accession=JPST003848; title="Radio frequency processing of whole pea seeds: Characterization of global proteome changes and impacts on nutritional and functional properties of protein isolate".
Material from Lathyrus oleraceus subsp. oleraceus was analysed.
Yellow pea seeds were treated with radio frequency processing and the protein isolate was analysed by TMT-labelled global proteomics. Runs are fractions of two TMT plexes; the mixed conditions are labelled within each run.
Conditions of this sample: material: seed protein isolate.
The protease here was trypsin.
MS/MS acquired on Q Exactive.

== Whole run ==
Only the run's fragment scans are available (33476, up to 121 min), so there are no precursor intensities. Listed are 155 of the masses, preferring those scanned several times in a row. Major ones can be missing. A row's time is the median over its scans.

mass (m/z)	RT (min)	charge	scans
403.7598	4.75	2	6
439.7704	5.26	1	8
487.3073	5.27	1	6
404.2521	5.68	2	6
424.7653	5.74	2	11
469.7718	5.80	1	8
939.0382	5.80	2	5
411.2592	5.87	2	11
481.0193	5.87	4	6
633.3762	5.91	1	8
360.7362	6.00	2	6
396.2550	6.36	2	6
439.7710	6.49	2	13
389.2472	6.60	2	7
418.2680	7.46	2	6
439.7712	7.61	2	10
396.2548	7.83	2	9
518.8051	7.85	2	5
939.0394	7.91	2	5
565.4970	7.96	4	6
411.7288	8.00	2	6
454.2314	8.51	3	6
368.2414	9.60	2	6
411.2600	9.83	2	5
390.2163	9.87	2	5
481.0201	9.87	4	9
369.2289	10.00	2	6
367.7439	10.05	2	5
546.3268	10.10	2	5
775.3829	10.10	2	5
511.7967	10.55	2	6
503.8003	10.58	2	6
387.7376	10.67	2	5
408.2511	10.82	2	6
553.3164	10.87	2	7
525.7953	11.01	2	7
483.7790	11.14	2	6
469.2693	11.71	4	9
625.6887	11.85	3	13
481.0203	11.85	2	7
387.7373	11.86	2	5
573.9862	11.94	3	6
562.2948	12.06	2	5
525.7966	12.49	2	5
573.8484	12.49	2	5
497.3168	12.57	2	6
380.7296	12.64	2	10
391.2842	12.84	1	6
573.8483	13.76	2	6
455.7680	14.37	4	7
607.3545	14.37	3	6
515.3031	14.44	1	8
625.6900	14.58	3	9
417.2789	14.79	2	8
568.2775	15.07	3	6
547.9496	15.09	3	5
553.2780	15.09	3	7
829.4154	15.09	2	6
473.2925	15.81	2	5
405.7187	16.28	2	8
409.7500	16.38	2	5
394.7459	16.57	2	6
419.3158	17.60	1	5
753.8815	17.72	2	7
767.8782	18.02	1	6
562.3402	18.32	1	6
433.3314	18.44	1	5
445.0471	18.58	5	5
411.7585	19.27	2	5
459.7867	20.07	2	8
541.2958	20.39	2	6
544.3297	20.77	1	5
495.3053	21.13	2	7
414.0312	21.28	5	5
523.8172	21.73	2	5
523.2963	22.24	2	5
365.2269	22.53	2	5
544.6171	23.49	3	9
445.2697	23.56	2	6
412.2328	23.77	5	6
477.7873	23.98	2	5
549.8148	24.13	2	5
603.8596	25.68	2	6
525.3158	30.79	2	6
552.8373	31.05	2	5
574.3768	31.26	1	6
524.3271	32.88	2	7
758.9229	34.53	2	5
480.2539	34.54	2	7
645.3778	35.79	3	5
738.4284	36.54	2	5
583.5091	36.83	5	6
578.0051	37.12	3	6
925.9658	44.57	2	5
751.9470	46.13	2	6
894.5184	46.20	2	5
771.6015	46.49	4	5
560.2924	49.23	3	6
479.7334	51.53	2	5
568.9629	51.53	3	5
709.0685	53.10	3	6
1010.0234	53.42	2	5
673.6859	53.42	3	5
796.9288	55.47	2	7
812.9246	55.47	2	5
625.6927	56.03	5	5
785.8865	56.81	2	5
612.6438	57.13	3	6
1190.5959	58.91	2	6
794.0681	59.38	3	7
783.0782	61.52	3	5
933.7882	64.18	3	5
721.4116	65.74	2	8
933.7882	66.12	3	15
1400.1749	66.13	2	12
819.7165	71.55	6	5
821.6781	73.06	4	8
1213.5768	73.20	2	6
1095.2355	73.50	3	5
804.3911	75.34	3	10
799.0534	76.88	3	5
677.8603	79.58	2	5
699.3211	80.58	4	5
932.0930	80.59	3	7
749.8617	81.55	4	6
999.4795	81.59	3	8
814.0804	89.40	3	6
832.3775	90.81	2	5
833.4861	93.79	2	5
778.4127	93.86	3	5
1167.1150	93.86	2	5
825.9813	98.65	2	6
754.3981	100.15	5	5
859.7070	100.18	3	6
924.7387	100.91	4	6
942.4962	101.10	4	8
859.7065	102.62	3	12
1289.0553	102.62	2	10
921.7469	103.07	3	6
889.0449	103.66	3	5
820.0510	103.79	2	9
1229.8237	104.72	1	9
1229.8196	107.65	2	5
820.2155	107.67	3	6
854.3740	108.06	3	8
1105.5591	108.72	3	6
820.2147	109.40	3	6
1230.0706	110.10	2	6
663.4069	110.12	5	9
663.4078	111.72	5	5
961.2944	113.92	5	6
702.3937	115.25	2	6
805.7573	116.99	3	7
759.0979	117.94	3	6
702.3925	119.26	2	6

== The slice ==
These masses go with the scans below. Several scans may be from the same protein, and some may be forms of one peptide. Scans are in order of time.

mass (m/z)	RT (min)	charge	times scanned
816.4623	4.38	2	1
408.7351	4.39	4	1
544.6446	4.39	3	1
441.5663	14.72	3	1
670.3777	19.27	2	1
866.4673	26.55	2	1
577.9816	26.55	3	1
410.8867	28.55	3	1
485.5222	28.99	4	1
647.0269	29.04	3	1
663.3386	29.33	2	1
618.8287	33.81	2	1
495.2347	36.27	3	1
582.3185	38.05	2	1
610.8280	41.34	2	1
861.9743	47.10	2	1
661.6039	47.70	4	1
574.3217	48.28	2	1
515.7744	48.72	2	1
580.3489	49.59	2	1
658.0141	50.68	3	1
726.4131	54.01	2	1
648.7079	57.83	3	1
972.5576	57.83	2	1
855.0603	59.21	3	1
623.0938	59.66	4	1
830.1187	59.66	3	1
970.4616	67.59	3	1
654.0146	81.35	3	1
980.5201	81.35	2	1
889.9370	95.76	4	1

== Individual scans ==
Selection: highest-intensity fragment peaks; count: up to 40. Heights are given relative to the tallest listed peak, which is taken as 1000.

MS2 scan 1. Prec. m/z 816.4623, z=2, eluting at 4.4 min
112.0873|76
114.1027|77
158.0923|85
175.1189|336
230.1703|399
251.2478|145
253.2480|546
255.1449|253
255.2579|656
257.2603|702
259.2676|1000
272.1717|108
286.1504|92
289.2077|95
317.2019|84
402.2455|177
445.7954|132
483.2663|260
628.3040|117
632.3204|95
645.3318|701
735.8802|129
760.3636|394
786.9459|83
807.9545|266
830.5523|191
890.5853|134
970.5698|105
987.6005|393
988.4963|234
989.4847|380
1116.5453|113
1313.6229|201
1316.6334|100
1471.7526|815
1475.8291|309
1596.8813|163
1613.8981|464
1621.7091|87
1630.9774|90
Peptide: [TMT6plex]-GDK[TMT6plex]IDENVQR
How sure: good
Fragment matches:
- 645.3318: y5
- 230.1703: tag ion
- 760.3636: y6
- 175.1189: y1
- 807.9545: p-NH3^2+
- 402.2455: y3
- 628.3040: y5-NH3
- 970.5698: b5-NH3
- 286.1504: y2-NH3
- 158.0923: y1-NH3
- 112.0873: imm R-NH3

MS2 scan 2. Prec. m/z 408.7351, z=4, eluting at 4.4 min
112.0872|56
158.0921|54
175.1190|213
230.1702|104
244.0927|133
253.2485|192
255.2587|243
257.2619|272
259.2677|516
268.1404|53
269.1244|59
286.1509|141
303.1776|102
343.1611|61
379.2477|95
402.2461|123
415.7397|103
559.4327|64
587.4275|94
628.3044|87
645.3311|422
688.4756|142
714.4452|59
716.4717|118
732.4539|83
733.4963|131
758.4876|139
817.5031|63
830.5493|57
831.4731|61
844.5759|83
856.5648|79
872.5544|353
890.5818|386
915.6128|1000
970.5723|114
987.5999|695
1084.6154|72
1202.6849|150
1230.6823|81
The same neutral mass as scan 1, at another charge and at about the same time. Shared peaks include scan 1's y1, y3 and y5.
Peptide: [TMT6plex]-GDK[TMT6plex]IDENVQR
How sure: firm
Fragment matches:
- 645.3311: y5
- 872.5544: b4
- 175.1190: y1
- 1202.6849: a7
- 286.1509: y2-NH3
- 402.2461: y3
- 230.1702: tag ion
- 303.1776: y2
- 628.3044: y5-NH3
- 1230.6823: b7
- 343.1611: internal-ENV
- 112.0872: imm R-NH3
- 158.0921: y1-NH3

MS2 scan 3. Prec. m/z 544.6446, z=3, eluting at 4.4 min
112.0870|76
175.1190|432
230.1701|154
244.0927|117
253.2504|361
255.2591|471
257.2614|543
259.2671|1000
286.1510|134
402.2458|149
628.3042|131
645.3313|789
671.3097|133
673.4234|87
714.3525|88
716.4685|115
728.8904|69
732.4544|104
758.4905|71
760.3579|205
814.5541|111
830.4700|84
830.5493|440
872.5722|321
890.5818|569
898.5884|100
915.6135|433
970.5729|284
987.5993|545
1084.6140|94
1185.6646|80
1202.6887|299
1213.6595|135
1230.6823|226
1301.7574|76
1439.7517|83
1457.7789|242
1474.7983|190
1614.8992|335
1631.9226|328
Same neutral mass as scan 2, in a different charge state and at about the same time. Shared peaks include that scan's b4, b7, y1, y3 and y5.
Peptide: [TMT6plex]-GDK[TMT6plex]IDENVQR
How sure: good
Fragment matches:
- 645.3313: y5
- 987.5993: b5
- 175.1190: y1
- 872.5722: b4
- 970.5729: b5-NH3
- 1457.7789: b9
- 1230.6823: b7
- 760.3579: y6
- 230.1701: tag ion
- 402.2458: y3
- 1213.6595: b7-NH3
- 286.1510: y2-NH3
- 628.3042: y5-NH3
- 112.0870: imm R-NH3

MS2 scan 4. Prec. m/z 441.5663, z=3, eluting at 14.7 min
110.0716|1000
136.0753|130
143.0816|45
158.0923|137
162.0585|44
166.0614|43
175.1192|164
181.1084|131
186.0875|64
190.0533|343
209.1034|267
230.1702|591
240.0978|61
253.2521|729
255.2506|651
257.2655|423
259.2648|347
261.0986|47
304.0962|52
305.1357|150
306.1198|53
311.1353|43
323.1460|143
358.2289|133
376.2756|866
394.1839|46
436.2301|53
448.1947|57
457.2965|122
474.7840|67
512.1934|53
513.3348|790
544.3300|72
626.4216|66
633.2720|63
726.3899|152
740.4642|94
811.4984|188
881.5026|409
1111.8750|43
Peptide: [Acetyl]-M[Oxidation]NAHANLHK[TMT6plex]
How sure: firm
Fragment matches:
- 110.0716: imm H
- 376.2756: y1
- 513.3348: y2
- 230.1702: tag ion
- 190.0533: b1
- 811.4984: y5
- 323.1460: internal-NAH
- 740.4642: y4
- 474.7840: y6^2+
- 626.4216: y3
- 633.2720: b6-CH4SO
- 240.0978: b2-CH4SO
- 448.1947: b4-CH4SO
- 512.1934: b4
- 436.2301: internal-HANL
- 304.0962: b2
- 394.1839: internal-NAHA
- 162.0585: a1
- 311.1353: b3-CH4SO

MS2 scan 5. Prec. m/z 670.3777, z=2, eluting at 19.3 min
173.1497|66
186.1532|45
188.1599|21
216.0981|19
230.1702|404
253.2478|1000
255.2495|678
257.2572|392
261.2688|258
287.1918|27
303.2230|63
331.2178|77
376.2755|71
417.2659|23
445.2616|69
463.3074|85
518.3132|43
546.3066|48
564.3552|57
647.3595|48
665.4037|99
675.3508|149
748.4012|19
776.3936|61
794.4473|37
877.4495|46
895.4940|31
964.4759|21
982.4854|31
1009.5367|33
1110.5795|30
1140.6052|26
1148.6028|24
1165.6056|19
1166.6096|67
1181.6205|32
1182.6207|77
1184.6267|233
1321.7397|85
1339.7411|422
Peptide: [TMT6plex]-TNTETTSK[TMT6plex]
How sure: firm
Fragment matches:
- 1339.7411: p
- 230.1702: tag ion
- 675.3508: b4
- 665.4037: y4
- 463.3074: y2
- 331.2178: b1
- 376.2755: y1
- 445.2616: b2
- 303.2230: a1
- 776.3936: b5
- 564.3552: y3
- 546.3066: b3
- 647.3595: a4
- 877.4495: b6
- 518.3132: a3
- 794.4473: y5
- 1009.5367: y7
- 895.4940: y6
- 417.2659: a2
- 964.4759: b7
- 748.4012: a5

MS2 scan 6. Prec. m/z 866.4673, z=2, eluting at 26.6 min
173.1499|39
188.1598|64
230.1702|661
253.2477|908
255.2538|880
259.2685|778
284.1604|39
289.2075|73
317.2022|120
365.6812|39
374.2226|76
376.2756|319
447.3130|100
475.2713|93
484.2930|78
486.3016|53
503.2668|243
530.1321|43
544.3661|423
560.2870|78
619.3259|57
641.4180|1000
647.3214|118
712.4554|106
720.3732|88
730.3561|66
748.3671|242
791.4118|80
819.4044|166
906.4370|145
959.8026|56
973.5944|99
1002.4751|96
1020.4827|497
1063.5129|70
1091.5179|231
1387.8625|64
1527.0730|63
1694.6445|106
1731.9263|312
Peptide: [TMT6plex]-SGEGSTASNAPPAK[TMT6plex]
How sure: firm
Fragment matches:
- 641.4180: y4
- 230.1702: tag ion
- 1020.4827: b9
- 544.3661: y3
- 376.2756: y1
- 1731.9263: p
- 503.2668: b3
- 748.3671: b6
- 1091.5179: b10
- 819.4044: b7
- 906.4370: b8
- 317.2022: b1
- 647.3214: b5
- 712.4554: y5
- 447.3130: y2
- 1002.4751: b9-H2O
- 475.2713: a3
- 720.3732: a6
- 791.4118: a7
- 560.2870: b4
- 374.2226: b2
- 289.2075: a1
- 730.3561: b6-H2O
- 619.3259: a5

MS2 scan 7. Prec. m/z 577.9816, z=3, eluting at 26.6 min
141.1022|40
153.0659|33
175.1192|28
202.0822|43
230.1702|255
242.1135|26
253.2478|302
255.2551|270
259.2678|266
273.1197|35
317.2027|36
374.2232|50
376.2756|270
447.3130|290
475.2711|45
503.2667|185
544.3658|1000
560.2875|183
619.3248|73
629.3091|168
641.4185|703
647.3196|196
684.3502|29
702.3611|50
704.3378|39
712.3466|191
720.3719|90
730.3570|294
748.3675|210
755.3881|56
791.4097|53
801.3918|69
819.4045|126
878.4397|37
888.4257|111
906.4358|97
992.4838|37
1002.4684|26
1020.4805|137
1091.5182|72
The same neutral mass as scan 6, at another charge and at about the same time. Shared peaks include that scan's b7, b8, b9, b10, y1, y2, y3 and y4.
Peptide: [TMT6plex]-SGEGSTASNAPPAK[TMT6plex]
How sure: firm
Fragment matches:
- 544.3658: y3
- 641.4185: y4
- 730.3570: b6-H2O
- 447.3130: y2
- 376.2756: y1
- 230.1702: tag ion
- 748.3675: b6
- 647.3196: b5
- 503.2667: b3
- 560.2875: b4
- 629.3091: b5-H2O
- 1020.4805: b9
- 819.4045: b7
- 888.4257: b8-H2O
- 906.4358: b8
- 720.3719: a6
- 619.3248: a5
- 1091.5182: b10
- 801.3918: b7-H2O
- 791.4097: a7
- 374.2232: b2
- 475.2711: a3
- 202.0822: internal-SN
- 878.4397: a8
- 992.4838: a9
- 317.2027: b1
- 273.1197: internal-ASN
- 1002.4684: b9-H2O

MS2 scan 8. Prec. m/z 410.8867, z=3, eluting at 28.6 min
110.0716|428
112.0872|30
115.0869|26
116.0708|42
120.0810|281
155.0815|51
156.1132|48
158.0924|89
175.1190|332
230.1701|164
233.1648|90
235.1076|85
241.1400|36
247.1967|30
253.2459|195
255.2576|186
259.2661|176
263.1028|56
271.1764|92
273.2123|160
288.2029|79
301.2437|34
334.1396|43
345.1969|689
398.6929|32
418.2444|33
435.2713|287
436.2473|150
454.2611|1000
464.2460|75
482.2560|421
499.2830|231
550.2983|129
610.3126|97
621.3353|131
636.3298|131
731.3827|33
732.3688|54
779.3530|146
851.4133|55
Peptide: [TMT6plex]-DHQADFLR
How sure: firm
Fragment matches:
- 454.2611: a2
- 345.1969: b1
- 110.0716: imm H
- 482.2560: b2
- 175.1190: y1
- 435.2713: y3
- 120.0810: imm F
- 230.1701: tag ion
- 779.3530: b5-NH3
- 621.3353: y5
- 550.2983: y4
- 610.3126: b3
- 271.1764: y2-NH3
- 158.0924: y1-NH3
- 235.1076: internal-DF-CO
- 288.2029: y2
- 464.2460: b2-H2O
- 263.1028: internal-DF
- 732.3688: y6-NH3
- 334.1396: internal-ADF
- 731.3827: y6-H2O
- 418.2444: y3-NH3
- 398.6929: b5^2+
- 112.0872: imm R-NH3

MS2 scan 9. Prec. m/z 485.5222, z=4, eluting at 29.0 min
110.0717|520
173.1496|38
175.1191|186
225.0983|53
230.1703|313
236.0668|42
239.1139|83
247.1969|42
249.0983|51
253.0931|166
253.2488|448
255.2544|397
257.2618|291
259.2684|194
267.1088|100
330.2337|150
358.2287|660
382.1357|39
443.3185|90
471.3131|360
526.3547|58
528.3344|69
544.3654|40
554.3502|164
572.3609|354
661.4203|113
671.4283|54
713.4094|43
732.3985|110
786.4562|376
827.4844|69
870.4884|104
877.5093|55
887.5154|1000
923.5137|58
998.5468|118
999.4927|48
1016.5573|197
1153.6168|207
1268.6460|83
Peptide: [TMT6plex]-QLTVDHEPEK[TMT6plex]ER
How sure: firm
Fragment matches:
- 887.5154: y5
- 358.2287: b1
- 110.0717: imm H
- 786.4562: b5
- 471.3131: b2
- 572.3609: b3
- 230.1703: tag ion
- 1153.6168: y7
- 1016.5573: y6
- 175.1191: y1
- 253.0931: internal-DH
- 554.3502: b3-H2O
- 330.2337: a1
- 998.5468: y6-H2O
- 661.4203: y3
- 870.4884: y5-NH3
- 267.1088: internal-HE
- 443.3185: a2
- 1268.6460: y8
- 239.1139: internal-HE-CO
- 923.5137: b6
- 671.4283: b4
- 225.0983: internal-DH-CO
- 249.0983: internal-HE-H2O
- 544.3654: a3
- 382.1357: internal-DHE

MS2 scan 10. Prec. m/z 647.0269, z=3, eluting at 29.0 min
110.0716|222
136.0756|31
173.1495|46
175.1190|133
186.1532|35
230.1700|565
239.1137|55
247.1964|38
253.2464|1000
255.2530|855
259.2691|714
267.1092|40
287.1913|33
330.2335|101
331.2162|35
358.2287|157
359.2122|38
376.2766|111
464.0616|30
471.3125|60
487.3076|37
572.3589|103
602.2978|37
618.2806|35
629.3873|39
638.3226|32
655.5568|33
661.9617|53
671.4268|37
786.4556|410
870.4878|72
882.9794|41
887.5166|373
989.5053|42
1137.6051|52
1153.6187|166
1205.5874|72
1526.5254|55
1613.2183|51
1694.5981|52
The same neutral mass as scan 9, at another charge and at about the same time. Shared peaks include that scan's b1, b2, b3, b4, b5, y1, y5 and y7.
Peptide: [TMT6plex]-QLTVDHEPEK[TMT6plex]ER
How sure: firm
Fragment matches:
- 230.1700: tag ion
- 786.4556: b5
- 887.5166: y5
- 110.0716: imm H
- 1153.6187: y7
- 358.2287: b1
- 175.1190: y1
- 572.3589: b3
- 330.2335: a1
- 870.4878: y5-NH3
- 471.3125: b2
- 882.9794: b11^2+
- 671.4268: b4
- 331.2162: y3^2+

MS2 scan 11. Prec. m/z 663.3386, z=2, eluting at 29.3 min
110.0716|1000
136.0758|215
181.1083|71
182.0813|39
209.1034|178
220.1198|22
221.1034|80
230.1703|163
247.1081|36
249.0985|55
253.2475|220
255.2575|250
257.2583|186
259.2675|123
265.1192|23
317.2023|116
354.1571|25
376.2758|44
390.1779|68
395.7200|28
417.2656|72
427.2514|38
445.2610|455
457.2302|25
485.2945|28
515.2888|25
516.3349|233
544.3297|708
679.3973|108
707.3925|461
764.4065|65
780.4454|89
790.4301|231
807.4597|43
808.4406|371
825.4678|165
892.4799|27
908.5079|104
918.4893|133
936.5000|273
Peptide: [TMT6plex]-SQVYTQHAY
How sure: firm
Fragment matches:
- 110.0716: imm H
- 544.3297: b3
- 707.3925: b4
- 445.2610: b2
- 808.4406: b5
- 936.5000: b6
- 516.3349: a3
- 790.4301: b5-H2O
- 136.0758: imm Y
- 209.1034: internal-HA
- 230.1703: tag ion
- 918.4893: b6-H2O
- 317.2023: b1
- 679.3973: a4
- 908.5079: a6
- 780.4454: a5
- 417.2656: a2
- 181.1083: internal-HA-CO
- 390.1779: y3
- 182.0813: y1
- 427.2514: b2-H2O
- 247.1081: internal-YT-H2O
- 265.1192: internal-YT

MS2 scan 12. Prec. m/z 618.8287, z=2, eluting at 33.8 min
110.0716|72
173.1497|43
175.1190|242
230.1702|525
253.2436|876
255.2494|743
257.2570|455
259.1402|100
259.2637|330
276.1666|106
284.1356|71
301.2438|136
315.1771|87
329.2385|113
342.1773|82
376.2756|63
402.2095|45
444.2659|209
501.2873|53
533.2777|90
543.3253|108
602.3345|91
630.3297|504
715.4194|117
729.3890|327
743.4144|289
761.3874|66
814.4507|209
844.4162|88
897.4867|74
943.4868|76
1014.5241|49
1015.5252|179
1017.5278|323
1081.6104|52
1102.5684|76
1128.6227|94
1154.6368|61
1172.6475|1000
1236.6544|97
Peptide: [TMT6plex]-VDGELAM[Oxidation]TR
How sure: firm
Fragment matches:
- 230.1702: tag ion
- 630.3297: b4
- 729.3890: y7-CH4SO
- 743.4144: b5
- 175.1190: y1
- 444.2659: b2
- 814.4507: b6
- 301.2438: a1
- 715.4194: a5
- 329.2385: b1
- 543.3253: y5-CH4SO
- 276.1666: y2
- 259.1402: y2-NH3
- 602.3345: a4
- 844.4162: y8-CH4SO
- 897.4867: b7-CH4SO
- 501.2873: b3

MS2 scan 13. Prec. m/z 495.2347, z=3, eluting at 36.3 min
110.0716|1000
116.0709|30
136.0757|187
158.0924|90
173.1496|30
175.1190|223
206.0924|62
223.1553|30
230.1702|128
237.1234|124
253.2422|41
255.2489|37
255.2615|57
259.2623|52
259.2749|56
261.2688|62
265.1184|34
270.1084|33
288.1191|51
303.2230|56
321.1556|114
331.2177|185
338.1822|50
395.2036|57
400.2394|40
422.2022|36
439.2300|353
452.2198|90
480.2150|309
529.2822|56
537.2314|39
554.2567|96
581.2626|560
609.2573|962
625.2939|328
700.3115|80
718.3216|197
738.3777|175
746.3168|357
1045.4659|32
Peptide: [+229.1629]-TC[+45.9877]EHLADTYR
How sure: good
Fragment matches:
- 110.0716: imm H
- 609.2573: b3
- 581.2626: a3
- 746.3168: b4
- 439.2300: y3
- 625.2939: y5
- 480.2150: b2
- 175.1190: y1
- 718.3216: a4
- 136.0757: imm Y
- 331.2177: b1
- 738.3777: y6
- 230.1702: tag ion
- 237.1234: internal-TY-CO
- 321.1556: y2-NH3
- 554.2567: y4
- 452.2198: a2
- 158.0924: y1-NH3
- 303.2230: a1
- 288.1191: internal-ADT
- 338.1822: y2
- 537.2314: y4-NH3
- 422.2022: y3-NH3
- 265.1184: internal-TY
- 270.1084: internal-ADT-H2O
- 1045.4659: b7

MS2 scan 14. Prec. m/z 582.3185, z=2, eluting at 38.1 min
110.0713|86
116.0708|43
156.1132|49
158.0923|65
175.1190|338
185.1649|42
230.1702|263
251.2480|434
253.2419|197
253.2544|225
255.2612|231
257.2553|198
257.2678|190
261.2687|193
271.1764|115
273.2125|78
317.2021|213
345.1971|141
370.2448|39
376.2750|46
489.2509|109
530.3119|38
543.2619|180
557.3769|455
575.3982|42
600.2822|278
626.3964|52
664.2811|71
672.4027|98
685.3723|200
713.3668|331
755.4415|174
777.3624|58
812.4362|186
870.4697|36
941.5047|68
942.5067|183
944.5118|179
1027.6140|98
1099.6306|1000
Peptide: [TMT6plex]-DM[Oxidation]DGIVIR
How sure: firm
Fragment matches:
- 557.3769: y5
- 175.1190: y1
- 713.3668: b5-CH4SO
- 600.2822: b4-CH4SO
- 230.1702: tag ion
- 317.2021: a1
- 812.4362: b6-CH4SO
- 543.2619: b3-CH4SO
- 755.4415: y7-CH4SO
- 345.1971: b1
- 271.1764: y2-NH3
- 672.4027: y6
- 664.2811: b4
- 158.0923: y1-NH3
- 777.3624: b5
- 370.2448: y3-NH3

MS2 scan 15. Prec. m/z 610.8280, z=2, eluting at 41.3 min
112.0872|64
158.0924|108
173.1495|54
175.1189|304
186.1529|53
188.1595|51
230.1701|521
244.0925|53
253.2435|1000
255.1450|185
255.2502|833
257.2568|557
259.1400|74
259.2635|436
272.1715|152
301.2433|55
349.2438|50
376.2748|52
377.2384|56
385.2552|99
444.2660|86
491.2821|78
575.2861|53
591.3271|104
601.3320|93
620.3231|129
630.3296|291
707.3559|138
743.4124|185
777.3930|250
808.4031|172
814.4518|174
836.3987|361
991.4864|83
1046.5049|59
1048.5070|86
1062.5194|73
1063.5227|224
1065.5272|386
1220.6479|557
Against scan 12, this peptide measures about 16.00 Da lighter. The peaks in common include scan 12's b2, b4, b5, b6 and y1.
Peptide: [TMT6plex]-VDGELAMTR
How sure: good
Fragment matches:
- 1220.6479: p
- 230.1701: tag ion
- 175.1189: y1
- 630.3296: b4
- 777.3930: y7
- 743.4124: b5
- 814.4518: b6
- 158.0924: y1-NH3
- 591.3271: y5
- 444.2660: b2
- 259.1400: y2-NH3
- 112.0872: imm R-NH3
- 301.2433: a1
Further peaks fit a co-eluting peptide: [TMT6plex]-FNESEIPR (2+), giving y2 272.1715, y3 385.2552, b2 491.2821, y5 601.3320, b3 620.3231, b4 707.3559, b5 836.3987

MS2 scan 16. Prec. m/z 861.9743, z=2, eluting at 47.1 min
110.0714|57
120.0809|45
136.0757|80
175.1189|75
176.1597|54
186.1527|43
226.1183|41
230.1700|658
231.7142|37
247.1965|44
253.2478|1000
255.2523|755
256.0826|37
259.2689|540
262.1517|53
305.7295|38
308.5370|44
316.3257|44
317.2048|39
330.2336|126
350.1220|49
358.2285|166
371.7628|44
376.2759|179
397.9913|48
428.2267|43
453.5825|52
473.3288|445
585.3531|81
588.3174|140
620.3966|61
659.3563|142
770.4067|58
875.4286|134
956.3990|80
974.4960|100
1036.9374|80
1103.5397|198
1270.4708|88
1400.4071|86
Peptide: [TMT6plex]-QTEASEVEFPK[TMT6plex]
How sure: good
Fragment matches:
- 230.1700: tag ion
- 473.3288: y2
- 1103.5397: b8
- 376.2759: y1
- 358.2285: b1
- 659.3563: b4
- 588.3174: b3
- 875.4286: b6
- 330.2336: a1
- 974.4960: b7
- 620.3966: y3
- 120.0809: imm F

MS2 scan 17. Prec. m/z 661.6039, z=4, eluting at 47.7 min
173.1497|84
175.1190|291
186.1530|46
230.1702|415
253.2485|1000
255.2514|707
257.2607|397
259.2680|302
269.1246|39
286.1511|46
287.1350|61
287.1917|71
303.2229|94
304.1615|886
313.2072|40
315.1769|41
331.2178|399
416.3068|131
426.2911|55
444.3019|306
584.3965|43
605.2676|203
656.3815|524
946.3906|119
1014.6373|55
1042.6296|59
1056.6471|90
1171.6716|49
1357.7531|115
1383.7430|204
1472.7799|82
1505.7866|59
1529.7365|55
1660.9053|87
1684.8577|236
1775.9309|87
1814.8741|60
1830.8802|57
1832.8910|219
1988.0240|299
Peptide: [TMT6plex]-TIPDPDDK[TMT6plex]K[TMT6plex]PEDWDER
How sure: firm
Fragment matches:
- 304.1615: y2
- 656.3815: b4
- 230.1702: tag ion
- 331.2178: b1
- 444.3019: b2
- 1988.0240: y12
- 175.1190: y1
- 605.2676: y4
- 416.3068: a2
- 946.3906: y7
- 303.2229: a1
- 1775.9309: y10
- 1660.9053: y9
- 287.1350: y2-NH3
- 1042.6296: internal-PDDK[TMT6plex]K[TMT6plex]
- 426.2911: b2-H2O
- 286.1511: y2-H2O

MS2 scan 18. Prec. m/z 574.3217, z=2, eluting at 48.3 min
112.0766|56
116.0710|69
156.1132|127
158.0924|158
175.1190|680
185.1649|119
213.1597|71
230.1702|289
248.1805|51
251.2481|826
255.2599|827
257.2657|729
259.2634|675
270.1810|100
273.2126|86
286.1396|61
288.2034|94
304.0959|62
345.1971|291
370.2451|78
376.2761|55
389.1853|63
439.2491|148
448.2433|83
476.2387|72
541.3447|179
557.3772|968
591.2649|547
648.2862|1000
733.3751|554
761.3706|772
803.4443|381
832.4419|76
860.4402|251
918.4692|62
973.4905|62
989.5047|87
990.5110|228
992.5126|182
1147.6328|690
Compared with scan 14, the neutral mass is about 15.99 Da lighter. Recurring here: that scan's b1, y1 and y5. Moved by the same mass: scan 14's b4 to 648.2862, b5 to 761.3706.
Peptide: [TMT6plex]-DMDGIVIR
How sure: firm
Fragment matches:
- 648.2862: b4
- 557.3772: y5
- 761.3706: b5
- 1147.6328: p
- 175.1190: y1
- 733.3751: a5
- 591.2649: b3
- 803.4443: y7
- 345.1971: b1
- 230.1702: tag ion
- 860.4402: b6
- 158.0924: y1-NH3
- 185.1649: internal-IV-CO
- 270.1810: internal-GIV
- 288.2034: y2
- 448.2433: a2
- 370.2451: y3-NH3
- 832.4419: a6
- 476.2387: b2
- 213.1597: internal-IV
- 304.0959: internal-MDG
- 286.1396: internal-DGI

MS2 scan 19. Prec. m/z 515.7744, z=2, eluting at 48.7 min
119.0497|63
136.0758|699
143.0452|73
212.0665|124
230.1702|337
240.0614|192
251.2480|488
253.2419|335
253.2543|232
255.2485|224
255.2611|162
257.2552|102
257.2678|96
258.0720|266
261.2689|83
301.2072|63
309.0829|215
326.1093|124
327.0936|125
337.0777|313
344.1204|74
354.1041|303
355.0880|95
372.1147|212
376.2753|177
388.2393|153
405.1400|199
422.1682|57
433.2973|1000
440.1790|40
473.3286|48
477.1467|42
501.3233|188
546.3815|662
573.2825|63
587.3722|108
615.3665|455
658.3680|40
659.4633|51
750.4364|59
Peptide: none found

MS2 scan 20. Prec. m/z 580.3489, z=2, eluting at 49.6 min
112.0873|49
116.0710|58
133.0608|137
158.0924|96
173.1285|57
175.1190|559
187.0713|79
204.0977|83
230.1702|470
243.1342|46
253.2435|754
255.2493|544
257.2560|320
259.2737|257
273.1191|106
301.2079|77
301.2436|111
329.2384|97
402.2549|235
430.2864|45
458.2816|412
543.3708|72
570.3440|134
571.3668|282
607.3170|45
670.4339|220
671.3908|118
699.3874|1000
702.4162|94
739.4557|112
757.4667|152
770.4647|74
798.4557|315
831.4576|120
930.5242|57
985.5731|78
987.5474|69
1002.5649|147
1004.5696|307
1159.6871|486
Peptide: [TMT6plex]-VEIVSIDR
How sure: firm
Fragment matches:
- 175.1190: y1
- 1159.6871: p
- 230.1702: tag ion
- 458.2816: b2
- 571.3668: b3
- 670.4339: b4
- 757.4667: b5
- 831.4576: y7
- 739.4557: b5-H2O
- 301.2436: a1
- 273.1191: y2-NH3
- 329.2384: b1
- 158.0924: y1-NH3
- 702.4162: y6
- 985.5731: b7
- 543.3708: a3
- 112.0873: imm R-NH3
- 430.2864: a2

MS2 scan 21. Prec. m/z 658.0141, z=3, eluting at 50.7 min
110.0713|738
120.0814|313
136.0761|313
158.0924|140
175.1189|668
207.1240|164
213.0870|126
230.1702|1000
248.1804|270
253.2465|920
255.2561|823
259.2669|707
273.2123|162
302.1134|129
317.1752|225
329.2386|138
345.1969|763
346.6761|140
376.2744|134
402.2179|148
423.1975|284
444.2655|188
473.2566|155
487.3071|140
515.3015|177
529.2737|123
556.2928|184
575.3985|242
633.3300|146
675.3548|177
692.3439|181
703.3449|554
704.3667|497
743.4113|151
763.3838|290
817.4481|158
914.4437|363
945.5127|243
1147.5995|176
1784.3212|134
Peptide: [TMT6plex]-N[Deamidated]QTEPGGLGAIAQSAATR
How sure: firm
Fragment matches:
- 230.1702: tag ion
- 345.1969: b1
- 175.1189: y1
- 703.3449: b4
- 704.3667: y7
- 914.4437: b7
- 945.5127: y10
- 556.2928: b3-H2O
- 675.3548: a4
- 817.4481: y8
- 473.2566: b2
- 633.3300: y6
- 158.0924: y1-NH3

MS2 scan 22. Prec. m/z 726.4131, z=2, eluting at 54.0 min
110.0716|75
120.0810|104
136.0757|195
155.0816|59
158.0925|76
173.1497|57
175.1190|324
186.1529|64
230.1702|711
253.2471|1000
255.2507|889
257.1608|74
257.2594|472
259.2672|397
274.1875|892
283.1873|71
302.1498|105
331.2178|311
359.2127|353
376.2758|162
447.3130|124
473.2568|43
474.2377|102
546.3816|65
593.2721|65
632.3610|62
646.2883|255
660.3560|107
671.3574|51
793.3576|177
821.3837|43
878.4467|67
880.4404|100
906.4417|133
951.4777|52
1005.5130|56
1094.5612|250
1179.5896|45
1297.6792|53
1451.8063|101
Peptide: [TMT6plex]-EDGDFLVAK[TMT6plex]
How sure: firm
Fragment matches:
- 230.1702: tag ion
- 359.2127: b1
- 331.2178: a1
- 646.2883: b4
- 793.3576: b5
- 376.2758: y1
- 906.4417: b6
- 447.3130: y2
- 120.0810: imm F
- 474.2377: b2
- 1451.8063: p
- 878.4467: a6
- 546.3816: y3
- 1005.5130: b7
Further peaks fit a co-eluting peptide: [TMT6plex]-EPGFYGAIDVR (2+), giving y1 175.1190, y2 274.1875, b4 660.3560, b6 880.4404, b7 951.4777, y10 1094.5612, b9 1179.5896

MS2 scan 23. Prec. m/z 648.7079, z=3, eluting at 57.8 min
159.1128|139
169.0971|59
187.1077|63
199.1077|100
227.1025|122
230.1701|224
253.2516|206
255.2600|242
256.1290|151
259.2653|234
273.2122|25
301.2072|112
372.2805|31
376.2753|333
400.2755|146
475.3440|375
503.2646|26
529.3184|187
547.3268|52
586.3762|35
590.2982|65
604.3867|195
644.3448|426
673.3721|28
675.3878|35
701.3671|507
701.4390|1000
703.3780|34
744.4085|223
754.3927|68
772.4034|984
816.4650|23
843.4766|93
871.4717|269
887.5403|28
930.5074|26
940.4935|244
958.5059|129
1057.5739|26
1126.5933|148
Peptide: [TMT6plex]-AVEN[Deamidated]GAVSVSVPEVK[TMT6plex]
How sure: firm
Fragment matches:
- 701.4390: y4
- 772.4034: b6
- 701.3671: b5
- 644.3448: b4
- 475.3440: y2
- 376.2753: y1
- 871.4717: b7
- 940.4935: b8-H2O
- 230.1701: tag ion
- 744.4085: a6
- 604.3867: y3
- 529.3184: b3
- 1126.5933: b10-H2O
- 400.2755: b2
- 159.1128: internal-VS-CO
- 958.5059: b8
- 227.1025: internal-PE
- 301.2072: b1
- 199.1077: internal-PE-CO
- 843.4766: a7
- 754.3927: b6-H2O
- 187.1077: internal-VS
- 169.0971: internal-VS-H2O
- 586.3762: y3-H2O
- 372.2805: a2
- 887.5403: y6
- 673.3721: a5
- 930.5074: a8
- 1057.5739: b9
- 273.2122: a1

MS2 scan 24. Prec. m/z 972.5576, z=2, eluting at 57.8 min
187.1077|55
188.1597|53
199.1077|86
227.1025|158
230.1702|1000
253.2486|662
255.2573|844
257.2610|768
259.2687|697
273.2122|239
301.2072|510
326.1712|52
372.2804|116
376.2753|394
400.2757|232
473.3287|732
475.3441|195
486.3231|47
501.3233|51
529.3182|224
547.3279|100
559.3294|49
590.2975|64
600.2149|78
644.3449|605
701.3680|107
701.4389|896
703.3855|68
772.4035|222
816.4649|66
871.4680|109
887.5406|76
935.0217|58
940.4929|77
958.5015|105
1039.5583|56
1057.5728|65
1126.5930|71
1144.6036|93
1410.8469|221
The same neutral mass as scan 23, at another charge and at about the same time. The peaks in common include scan 23's b6, b7, b8, b9, y1, y2, y4 and y6.
Peptide: [TMT6plex]-AVEN[Deamidated]GAVSVSVPEVK[TMT6plex]
How sure: firm
Fragment matches:
- 230.1702: tag ion
- 701.4389: y4
- 644.3449: b4
- 301.2072: b1
- 376.2753: y1
- 273.2122: a1
- 400.2757: b2
- 529.3182: b3
- 772.4035: b6
- 475.3441: y2
- 227.1025: internal-PE
- 372.2804: a2
- 871.4680: b7
- 701.3680: b5
- 958.5015: b8
- 1144.6036: b10
- 199.1077: internal-PE-CO
- 940.4929: b8-H2O
- 887.5406: y6
- 1126.5930: b10-H2O
- 1057.5728: b9
- 1039.5583: b9-H2O
- 187.1077: internal-VS
- 326.1712: internal-VPE
- 501.3233: a3

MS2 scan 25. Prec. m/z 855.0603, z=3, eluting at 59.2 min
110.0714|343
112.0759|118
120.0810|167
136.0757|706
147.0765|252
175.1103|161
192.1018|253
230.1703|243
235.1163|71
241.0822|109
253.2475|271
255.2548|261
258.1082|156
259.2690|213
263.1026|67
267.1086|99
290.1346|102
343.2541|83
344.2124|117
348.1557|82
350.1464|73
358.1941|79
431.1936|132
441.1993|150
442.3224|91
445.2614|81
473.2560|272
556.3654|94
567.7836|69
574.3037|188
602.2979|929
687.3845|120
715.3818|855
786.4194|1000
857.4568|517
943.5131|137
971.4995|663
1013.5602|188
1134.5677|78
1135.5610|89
Peptide: [TMT6plex]-NEELAANYLLDHM[Oxidation]HEFDEQ
How sure: firm
Fragment matches:
- 786.4194: b5
- 602.2979: b3
- 715.3818: b4
- 136.0757: imm Y
- 971.4995: b7
- 857.4568: b6
- 110.0714: imm H
- 473.2560: b2
- 147.0765: y1
- 230.1703: tag ion
- 574.3037: a3
- 120.0810: imm F
- 258.1082: y2-H2O
- 687.3845: a4
- 344.2124: b1
- 267.1086: internal-HE
- 1135.5610: b8 isotope
- 445.2614: a2
- 1134.5677: b8
- 263.1026: internal-FD

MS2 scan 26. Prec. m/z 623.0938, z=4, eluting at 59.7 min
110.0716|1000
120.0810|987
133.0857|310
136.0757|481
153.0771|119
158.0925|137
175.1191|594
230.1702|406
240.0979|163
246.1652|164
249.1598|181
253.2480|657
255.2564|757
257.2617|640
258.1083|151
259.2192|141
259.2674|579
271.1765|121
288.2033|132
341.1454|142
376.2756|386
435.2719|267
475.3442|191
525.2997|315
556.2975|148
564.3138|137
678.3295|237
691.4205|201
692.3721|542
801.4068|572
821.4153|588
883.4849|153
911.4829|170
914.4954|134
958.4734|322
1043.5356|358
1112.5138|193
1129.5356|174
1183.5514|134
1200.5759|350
Peptide: [TMT6plex]-GTHFEIEVTPQDTISEVK[TMT6plex] as its M+1 isotope
How sure: good
Fragment matches:
- 110.0716: imm H
- 120.0810: imm F
- 801.4068: b5
- 230.1702: tag ion
- 376.2756: y1
- 1043.5356: b7
- 525.2997: b3
- 691.4205: y4
- 475.3442: y2
- 341.1454: internal-PQD
- 914.4954: b6

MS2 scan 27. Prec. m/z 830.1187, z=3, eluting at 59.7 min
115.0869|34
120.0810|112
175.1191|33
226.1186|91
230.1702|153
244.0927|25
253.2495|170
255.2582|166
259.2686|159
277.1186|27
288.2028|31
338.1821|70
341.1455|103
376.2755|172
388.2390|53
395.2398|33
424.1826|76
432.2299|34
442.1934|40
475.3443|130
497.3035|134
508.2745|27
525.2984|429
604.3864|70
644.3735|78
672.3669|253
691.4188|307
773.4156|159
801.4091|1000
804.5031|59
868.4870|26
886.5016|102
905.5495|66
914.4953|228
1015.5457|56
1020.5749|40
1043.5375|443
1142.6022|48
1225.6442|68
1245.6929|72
Peptide: [TMT6plex]-GTHFEIEVTPQDTISEVK[TMT6plex]
How sure: firm
Fragment matches:
- 801.4091: b5
- 1043.5375: b7
- 525.2984: b3
- 691.4188: y4
- 672.3669: b4
- 914.4953: b6
- 376.2755: y1
- 773.4156: a5
- 230.1702: tag ion
- 497.3035: a3
- 475.3443: y2
- 120.0810: imm F
- 341.1455: internal-PQD
- 886.5016: a6
- 226.1186: internal-PQ
- 644.3735: a4
- 1245.6929: y9
- 604.3864: y3
- 1225.6442: b9-H2O
- 905.5495: y6
- 804.5031: y5
- 1015.5457: a7
- 388.2390: b2
- 1142.6022: b8
- 442.1934: internal-TPQD
- 1020.5749: y7
- 277.1186: internal-FE
- 244.0927: internal-QD

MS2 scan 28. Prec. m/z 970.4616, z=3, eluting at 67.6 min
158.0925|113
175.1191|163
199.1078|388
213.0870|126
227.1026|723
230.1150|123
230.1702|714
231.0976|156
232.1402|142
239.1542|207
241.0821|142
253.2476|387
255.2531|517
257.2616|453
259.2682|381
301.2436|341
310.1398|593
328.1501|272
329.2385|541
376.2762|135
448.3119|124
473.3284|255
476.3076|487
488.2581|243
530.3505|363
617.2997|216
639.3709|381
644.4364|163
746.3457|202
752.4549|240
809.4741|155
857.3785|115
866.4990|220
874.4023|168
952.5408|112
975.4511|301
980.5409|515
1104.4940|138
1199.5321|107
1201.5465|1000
Peptide: unknown

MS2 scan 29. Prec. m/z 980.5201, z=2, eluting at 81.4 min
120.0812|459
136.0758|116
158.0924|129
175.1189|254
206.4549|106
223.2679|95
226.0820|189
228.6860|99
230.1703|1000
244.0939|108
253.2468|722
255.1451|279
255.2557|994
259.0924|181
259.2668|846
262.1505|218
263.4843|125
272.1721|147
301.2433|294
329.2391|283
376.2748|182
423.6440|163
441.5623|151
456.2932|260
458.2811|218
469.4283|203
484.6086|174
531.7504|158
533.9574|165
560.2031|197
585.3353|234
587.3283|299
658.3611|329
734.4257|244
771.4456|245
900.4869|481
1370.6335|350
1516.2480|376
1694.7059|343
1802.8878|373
Peptide: [TMT6plex]-VEEALEFAQEELAPR
How sure: firm
Fragment matches:
- 230.1703: tag ion
- 900.4869: b6
- 120.0812: imm F
- 658.3611: b4
- 587.3283: b3
- 301.2433: a1
- 329.2391: b1
- 255.1451: y2-NH3
- 456.2932: y4
- 175.1189: y1
- 771.4456: b5
- 585.3353: y5
- 458.2811: b2
- 272.1721: y2
- 158.0924: y1-NH3

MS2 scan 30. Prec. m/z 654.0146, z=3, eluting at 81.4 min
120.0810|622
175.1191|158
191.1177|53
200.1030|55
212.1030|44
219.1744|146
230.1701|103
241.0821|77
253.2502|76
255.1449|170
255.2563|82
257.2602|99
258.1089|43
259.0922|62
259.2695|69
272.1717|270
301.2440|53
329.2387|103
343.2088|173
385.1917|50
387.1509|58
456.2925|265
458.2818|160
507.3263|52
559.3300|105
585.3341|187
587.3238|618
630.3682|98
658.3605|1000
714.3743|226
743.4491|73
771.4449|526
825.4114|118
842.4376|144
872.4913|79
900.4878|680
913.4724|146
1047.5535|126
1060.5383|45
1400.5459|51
The same neutral mass as scan 29, in a different charge state and at about the same time. The peaks in common include scan 29's b3, b4, b5, b6, y1, y2, y4 and y5.
Peptide: [TMT6plex]-VEEALEFAQEELAPR
How sure: firm
Fragment matches:
- 658.3605: b4
- 900.4878: b6
- 120.0810: imm F
- 587.3238: b3
- 771.4449: b5
- 272.1717: y2
- 456.2925: y4
- 714.3743: y6
- 585.3341: y5
- 343.2088: y3
- 255.1449: y2-NH3
- 458.2818: b2
- 175.1191: y1
- 913.4724: y8
- 842.4376: y7
- 1047.5535: b7
- 825.4114: y7-NH3
- 559.3300: a3
- 329.2387: b1
- 230.1701: tag ion
- 630.3682: a4
- 872.4913: a6
- 241.0821: internal-EE-H2O
- 743.4491: a5
- 259.0922: internal-EE
- 387.1509: internal-QEE
- 200.1030: internal-AQ
- 301.2440: a1
- 1060.5383: y9
- 258.1089: internal-QE

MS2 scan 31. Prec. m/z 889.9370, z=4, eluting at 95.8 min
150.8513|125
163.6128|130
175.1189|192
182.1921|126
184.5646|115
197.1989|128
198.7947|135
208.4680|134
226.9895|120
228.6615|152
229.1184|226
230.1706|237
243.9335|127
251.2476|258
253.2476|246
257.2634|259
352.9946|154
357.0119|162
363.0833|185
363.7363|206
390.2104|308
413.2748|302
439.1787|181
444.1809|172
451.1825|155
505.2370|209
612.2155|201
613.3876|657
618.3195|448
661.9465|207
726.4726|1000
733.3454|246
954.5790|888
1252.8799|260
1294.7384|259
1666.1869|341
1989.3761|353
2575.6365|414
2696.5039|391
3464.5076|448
Peptide: [TMT6plex]-LVGNIVEILEMNPEDEAEEDGANIDLDSQR
How sure: good
Fragment matches:
- 726.4726: b5
- 954.5790: b7
- 613.3876: b4
- 618.3195: y5
- 390.2104: y3
- 733.3454: y6
- 230.1706: tag ion
- 505.2370: y4
- 175.1189: y1

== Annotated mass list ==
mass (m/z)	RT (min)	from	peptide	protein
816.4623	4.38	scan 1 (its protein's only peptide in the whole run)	[TMT6plex]-GDK[TMT6plex]IDENVQR	non-specific serine/threonine protein kinase (A0A9D4W6K4) (rests on one peptide)
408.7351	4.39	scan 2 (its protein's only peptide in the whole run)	[TMT6plex]-GDK[TMT6plex]IDENVQR	non-specific serine/threonine protein kinase (A0A9D4W6K4) (rests on one peptide)
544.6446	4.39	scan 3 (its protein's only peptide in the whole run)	[TMT6plex]-GDK[TMT6plex]IDENVQR	non-specific serine/threonine protein kinase (A0A9D4W6K4) (rests on one peptide)
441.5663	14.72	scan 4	[Acetyl]-M[Oxidation]NAHANLHK[TMT6plex]	protein-serine/threonine phosphatase (A0A9D4ZU94)
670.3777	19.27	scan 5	[TMT6plex]-TNTETTSK[TMT6plex]	Calnexin homolog (O82709)
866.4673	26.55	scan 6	[TMT6plex]-SGEGSTASNAPPAK[TMT6plex]	Ubiquitin receptor RAD23 (A0A9D4WIP7)
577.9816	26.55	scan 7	[TMT6plex]-SGEGSTASNAPPAK[TMT6plex]	Ubiquitin receptor RAD23 (A0A9D4WIP7)
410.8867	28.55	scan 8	[TMT6plex]-DHQADFLR	Ubiquitin receptor RAD23 (A0A9D4WIP7)
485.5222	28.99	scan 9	[TMT6plex]-QLTVDHEPEK[TMT6plex]ER	protein-serine/threonine phosphatase (A0A9D4ZU94)
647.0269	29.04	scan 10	[TMT6plex]-QLTVDHEPEK[TMT6plex]ER	protein-serine/threonine phosphatase (A0A9D4ZU94)
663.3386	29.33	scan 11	[TMT6plex]-SQVYTQHAY	Proteasome subunit alpha type (A0A9D5BKT1)
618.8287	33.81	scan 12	[TMT6plex]-VDGELAM[Oxidation]TR	protein-serine/threonine phosphatase (A0A9D4ZU94)
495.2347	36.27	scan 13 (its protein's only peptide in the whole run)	[+229.1629]-TC[+45.9877]EHLADTYR	PI39 (or a close relative) (rests on one peptide)
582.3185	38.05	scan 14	[TMT6plex]-DM[Oxidation]DGIVIR	VOC domain-containing protein (A0A9D4VV01)
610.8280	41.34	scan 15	[TMT6plex]-VDGELAMTR	protein-serine/threonine phosphatase (A0A9D4ZU94)
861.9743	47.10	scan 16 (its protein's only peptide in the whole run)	[TMT6plex]-QTEASEVEFPK[TMT6plex]	Golgi to ER traffic protein 4 homolog (A0A9D4WFL9) (rests on one peptide)
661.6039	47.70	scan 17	[TMT6plex]-TIPDPDDK[TMT6plex]K[TMT6plex]PEDWDER	Calnexin homolog (O82709)
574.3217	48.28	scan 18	[TMT6plex]-DMDGIVIR	VOC domain-containing protein (A0A9D4VV01)
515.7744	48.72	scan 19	unlabelled	-
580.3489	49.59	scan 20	[TMT6plex]-VEIVSIDR	Uncharacterized protein (A0A9D4Y434)
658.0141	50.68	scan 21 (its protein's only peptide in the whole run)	[TMT6plex]-N[Deamidated]QTEPGGLGAIAQSAATR	SMP domain-containing protein (A0A9D4W6B4) (rests on one peptide)
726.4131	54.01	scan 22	[TMT6plex]-EDGDFLVAK[TMT6plex]	Uncharacterized protein (A0A9D4Y434)
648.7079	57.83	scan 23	[TMT6plex]-AVEN[Deamidated]GAVSVSVPEVK[TMT6plex]	VOC domain-containing protein (A0A9D4VV01)
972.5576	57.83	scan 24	[TMT6plex]-AVEN[Deamidated]GAVSVSVPEVK[TMT6plex]	VOC domain-containing protein (A0A9D4VV01)
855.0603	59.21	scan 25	[TMT6plex]-NEELAANYLLDHM[Oxidation]HEFDEQ	Ubiquitin receptor RAD23 (A0A9D4WIP7)
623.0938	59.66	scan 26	[TMT6plex]-GTHFEIEVTPQDTISEVK[TMT6plex] as its M+1 isotope	Ubiquitin receptor RAD23 (A0A9D4WIP7)
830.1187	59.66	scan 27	[TMT6plex]-GTHFEIEVTPQDTISEVK[TMT6plex]	Ubiquitin receptor RAD23 (A0A9D4WIP7)
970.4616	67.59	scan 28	unlabelled	-
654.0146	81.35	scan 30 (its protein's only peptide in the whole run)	[TMT6plex]-VEEALEFAQEELAPR	Glucose-induced degradation complex subunit (A0A9D5BQH2) (rests on one peptide)
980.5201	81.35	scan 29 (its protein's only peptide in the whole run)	[TMT6plex]-VEEALEFAQEELAPR	Glucose-induced degradation complex subunit (A0A9D5BQH2) (rests on one peptide)
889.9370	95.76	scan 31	[TMT6plex]-LVGNIVEILEMNPEDEAEEDGANIDLDSQR	TATA-binding protein (A0A9D5H0W8)

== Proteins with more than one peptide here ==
- Scans 4, 9, 10, 12 and 15: 3 peptides of protein-serine/threonine phosphatase (KIW84_072364, A0A9D4ZU94). These scans cover residues 1-9, 199-210 and 230-238 of its 320 residues.
- Scans 5 and 17: 2 peptides of Calnexin homolog (O82709). These scans cover residues 232-247 and 517-524 of its 551 residues.
- Scans 6, 7, 8, 25, 26 and 27: 4 peptides of Ubiquitin receptor RAD23 (KIW84_066126, A0A9D4WIP7). These scans cover residues 10-27, 81-94, 325-332 and 390-408 of its 408 residues.
- Scans 14, 18, 23 and 24: 2 peptides of VOC domain-containing protein (KIW84_075951, A0A9D4VV01). These scans cover residues 99-113 and 124-131 of its 142 residues.
- Scans 20 and 22: 2 peptides of Uncharacterized protein (KIW84_036123, A0A9D4Y434). These scans cover residues 364-372 and 423-430 of its 471 residues.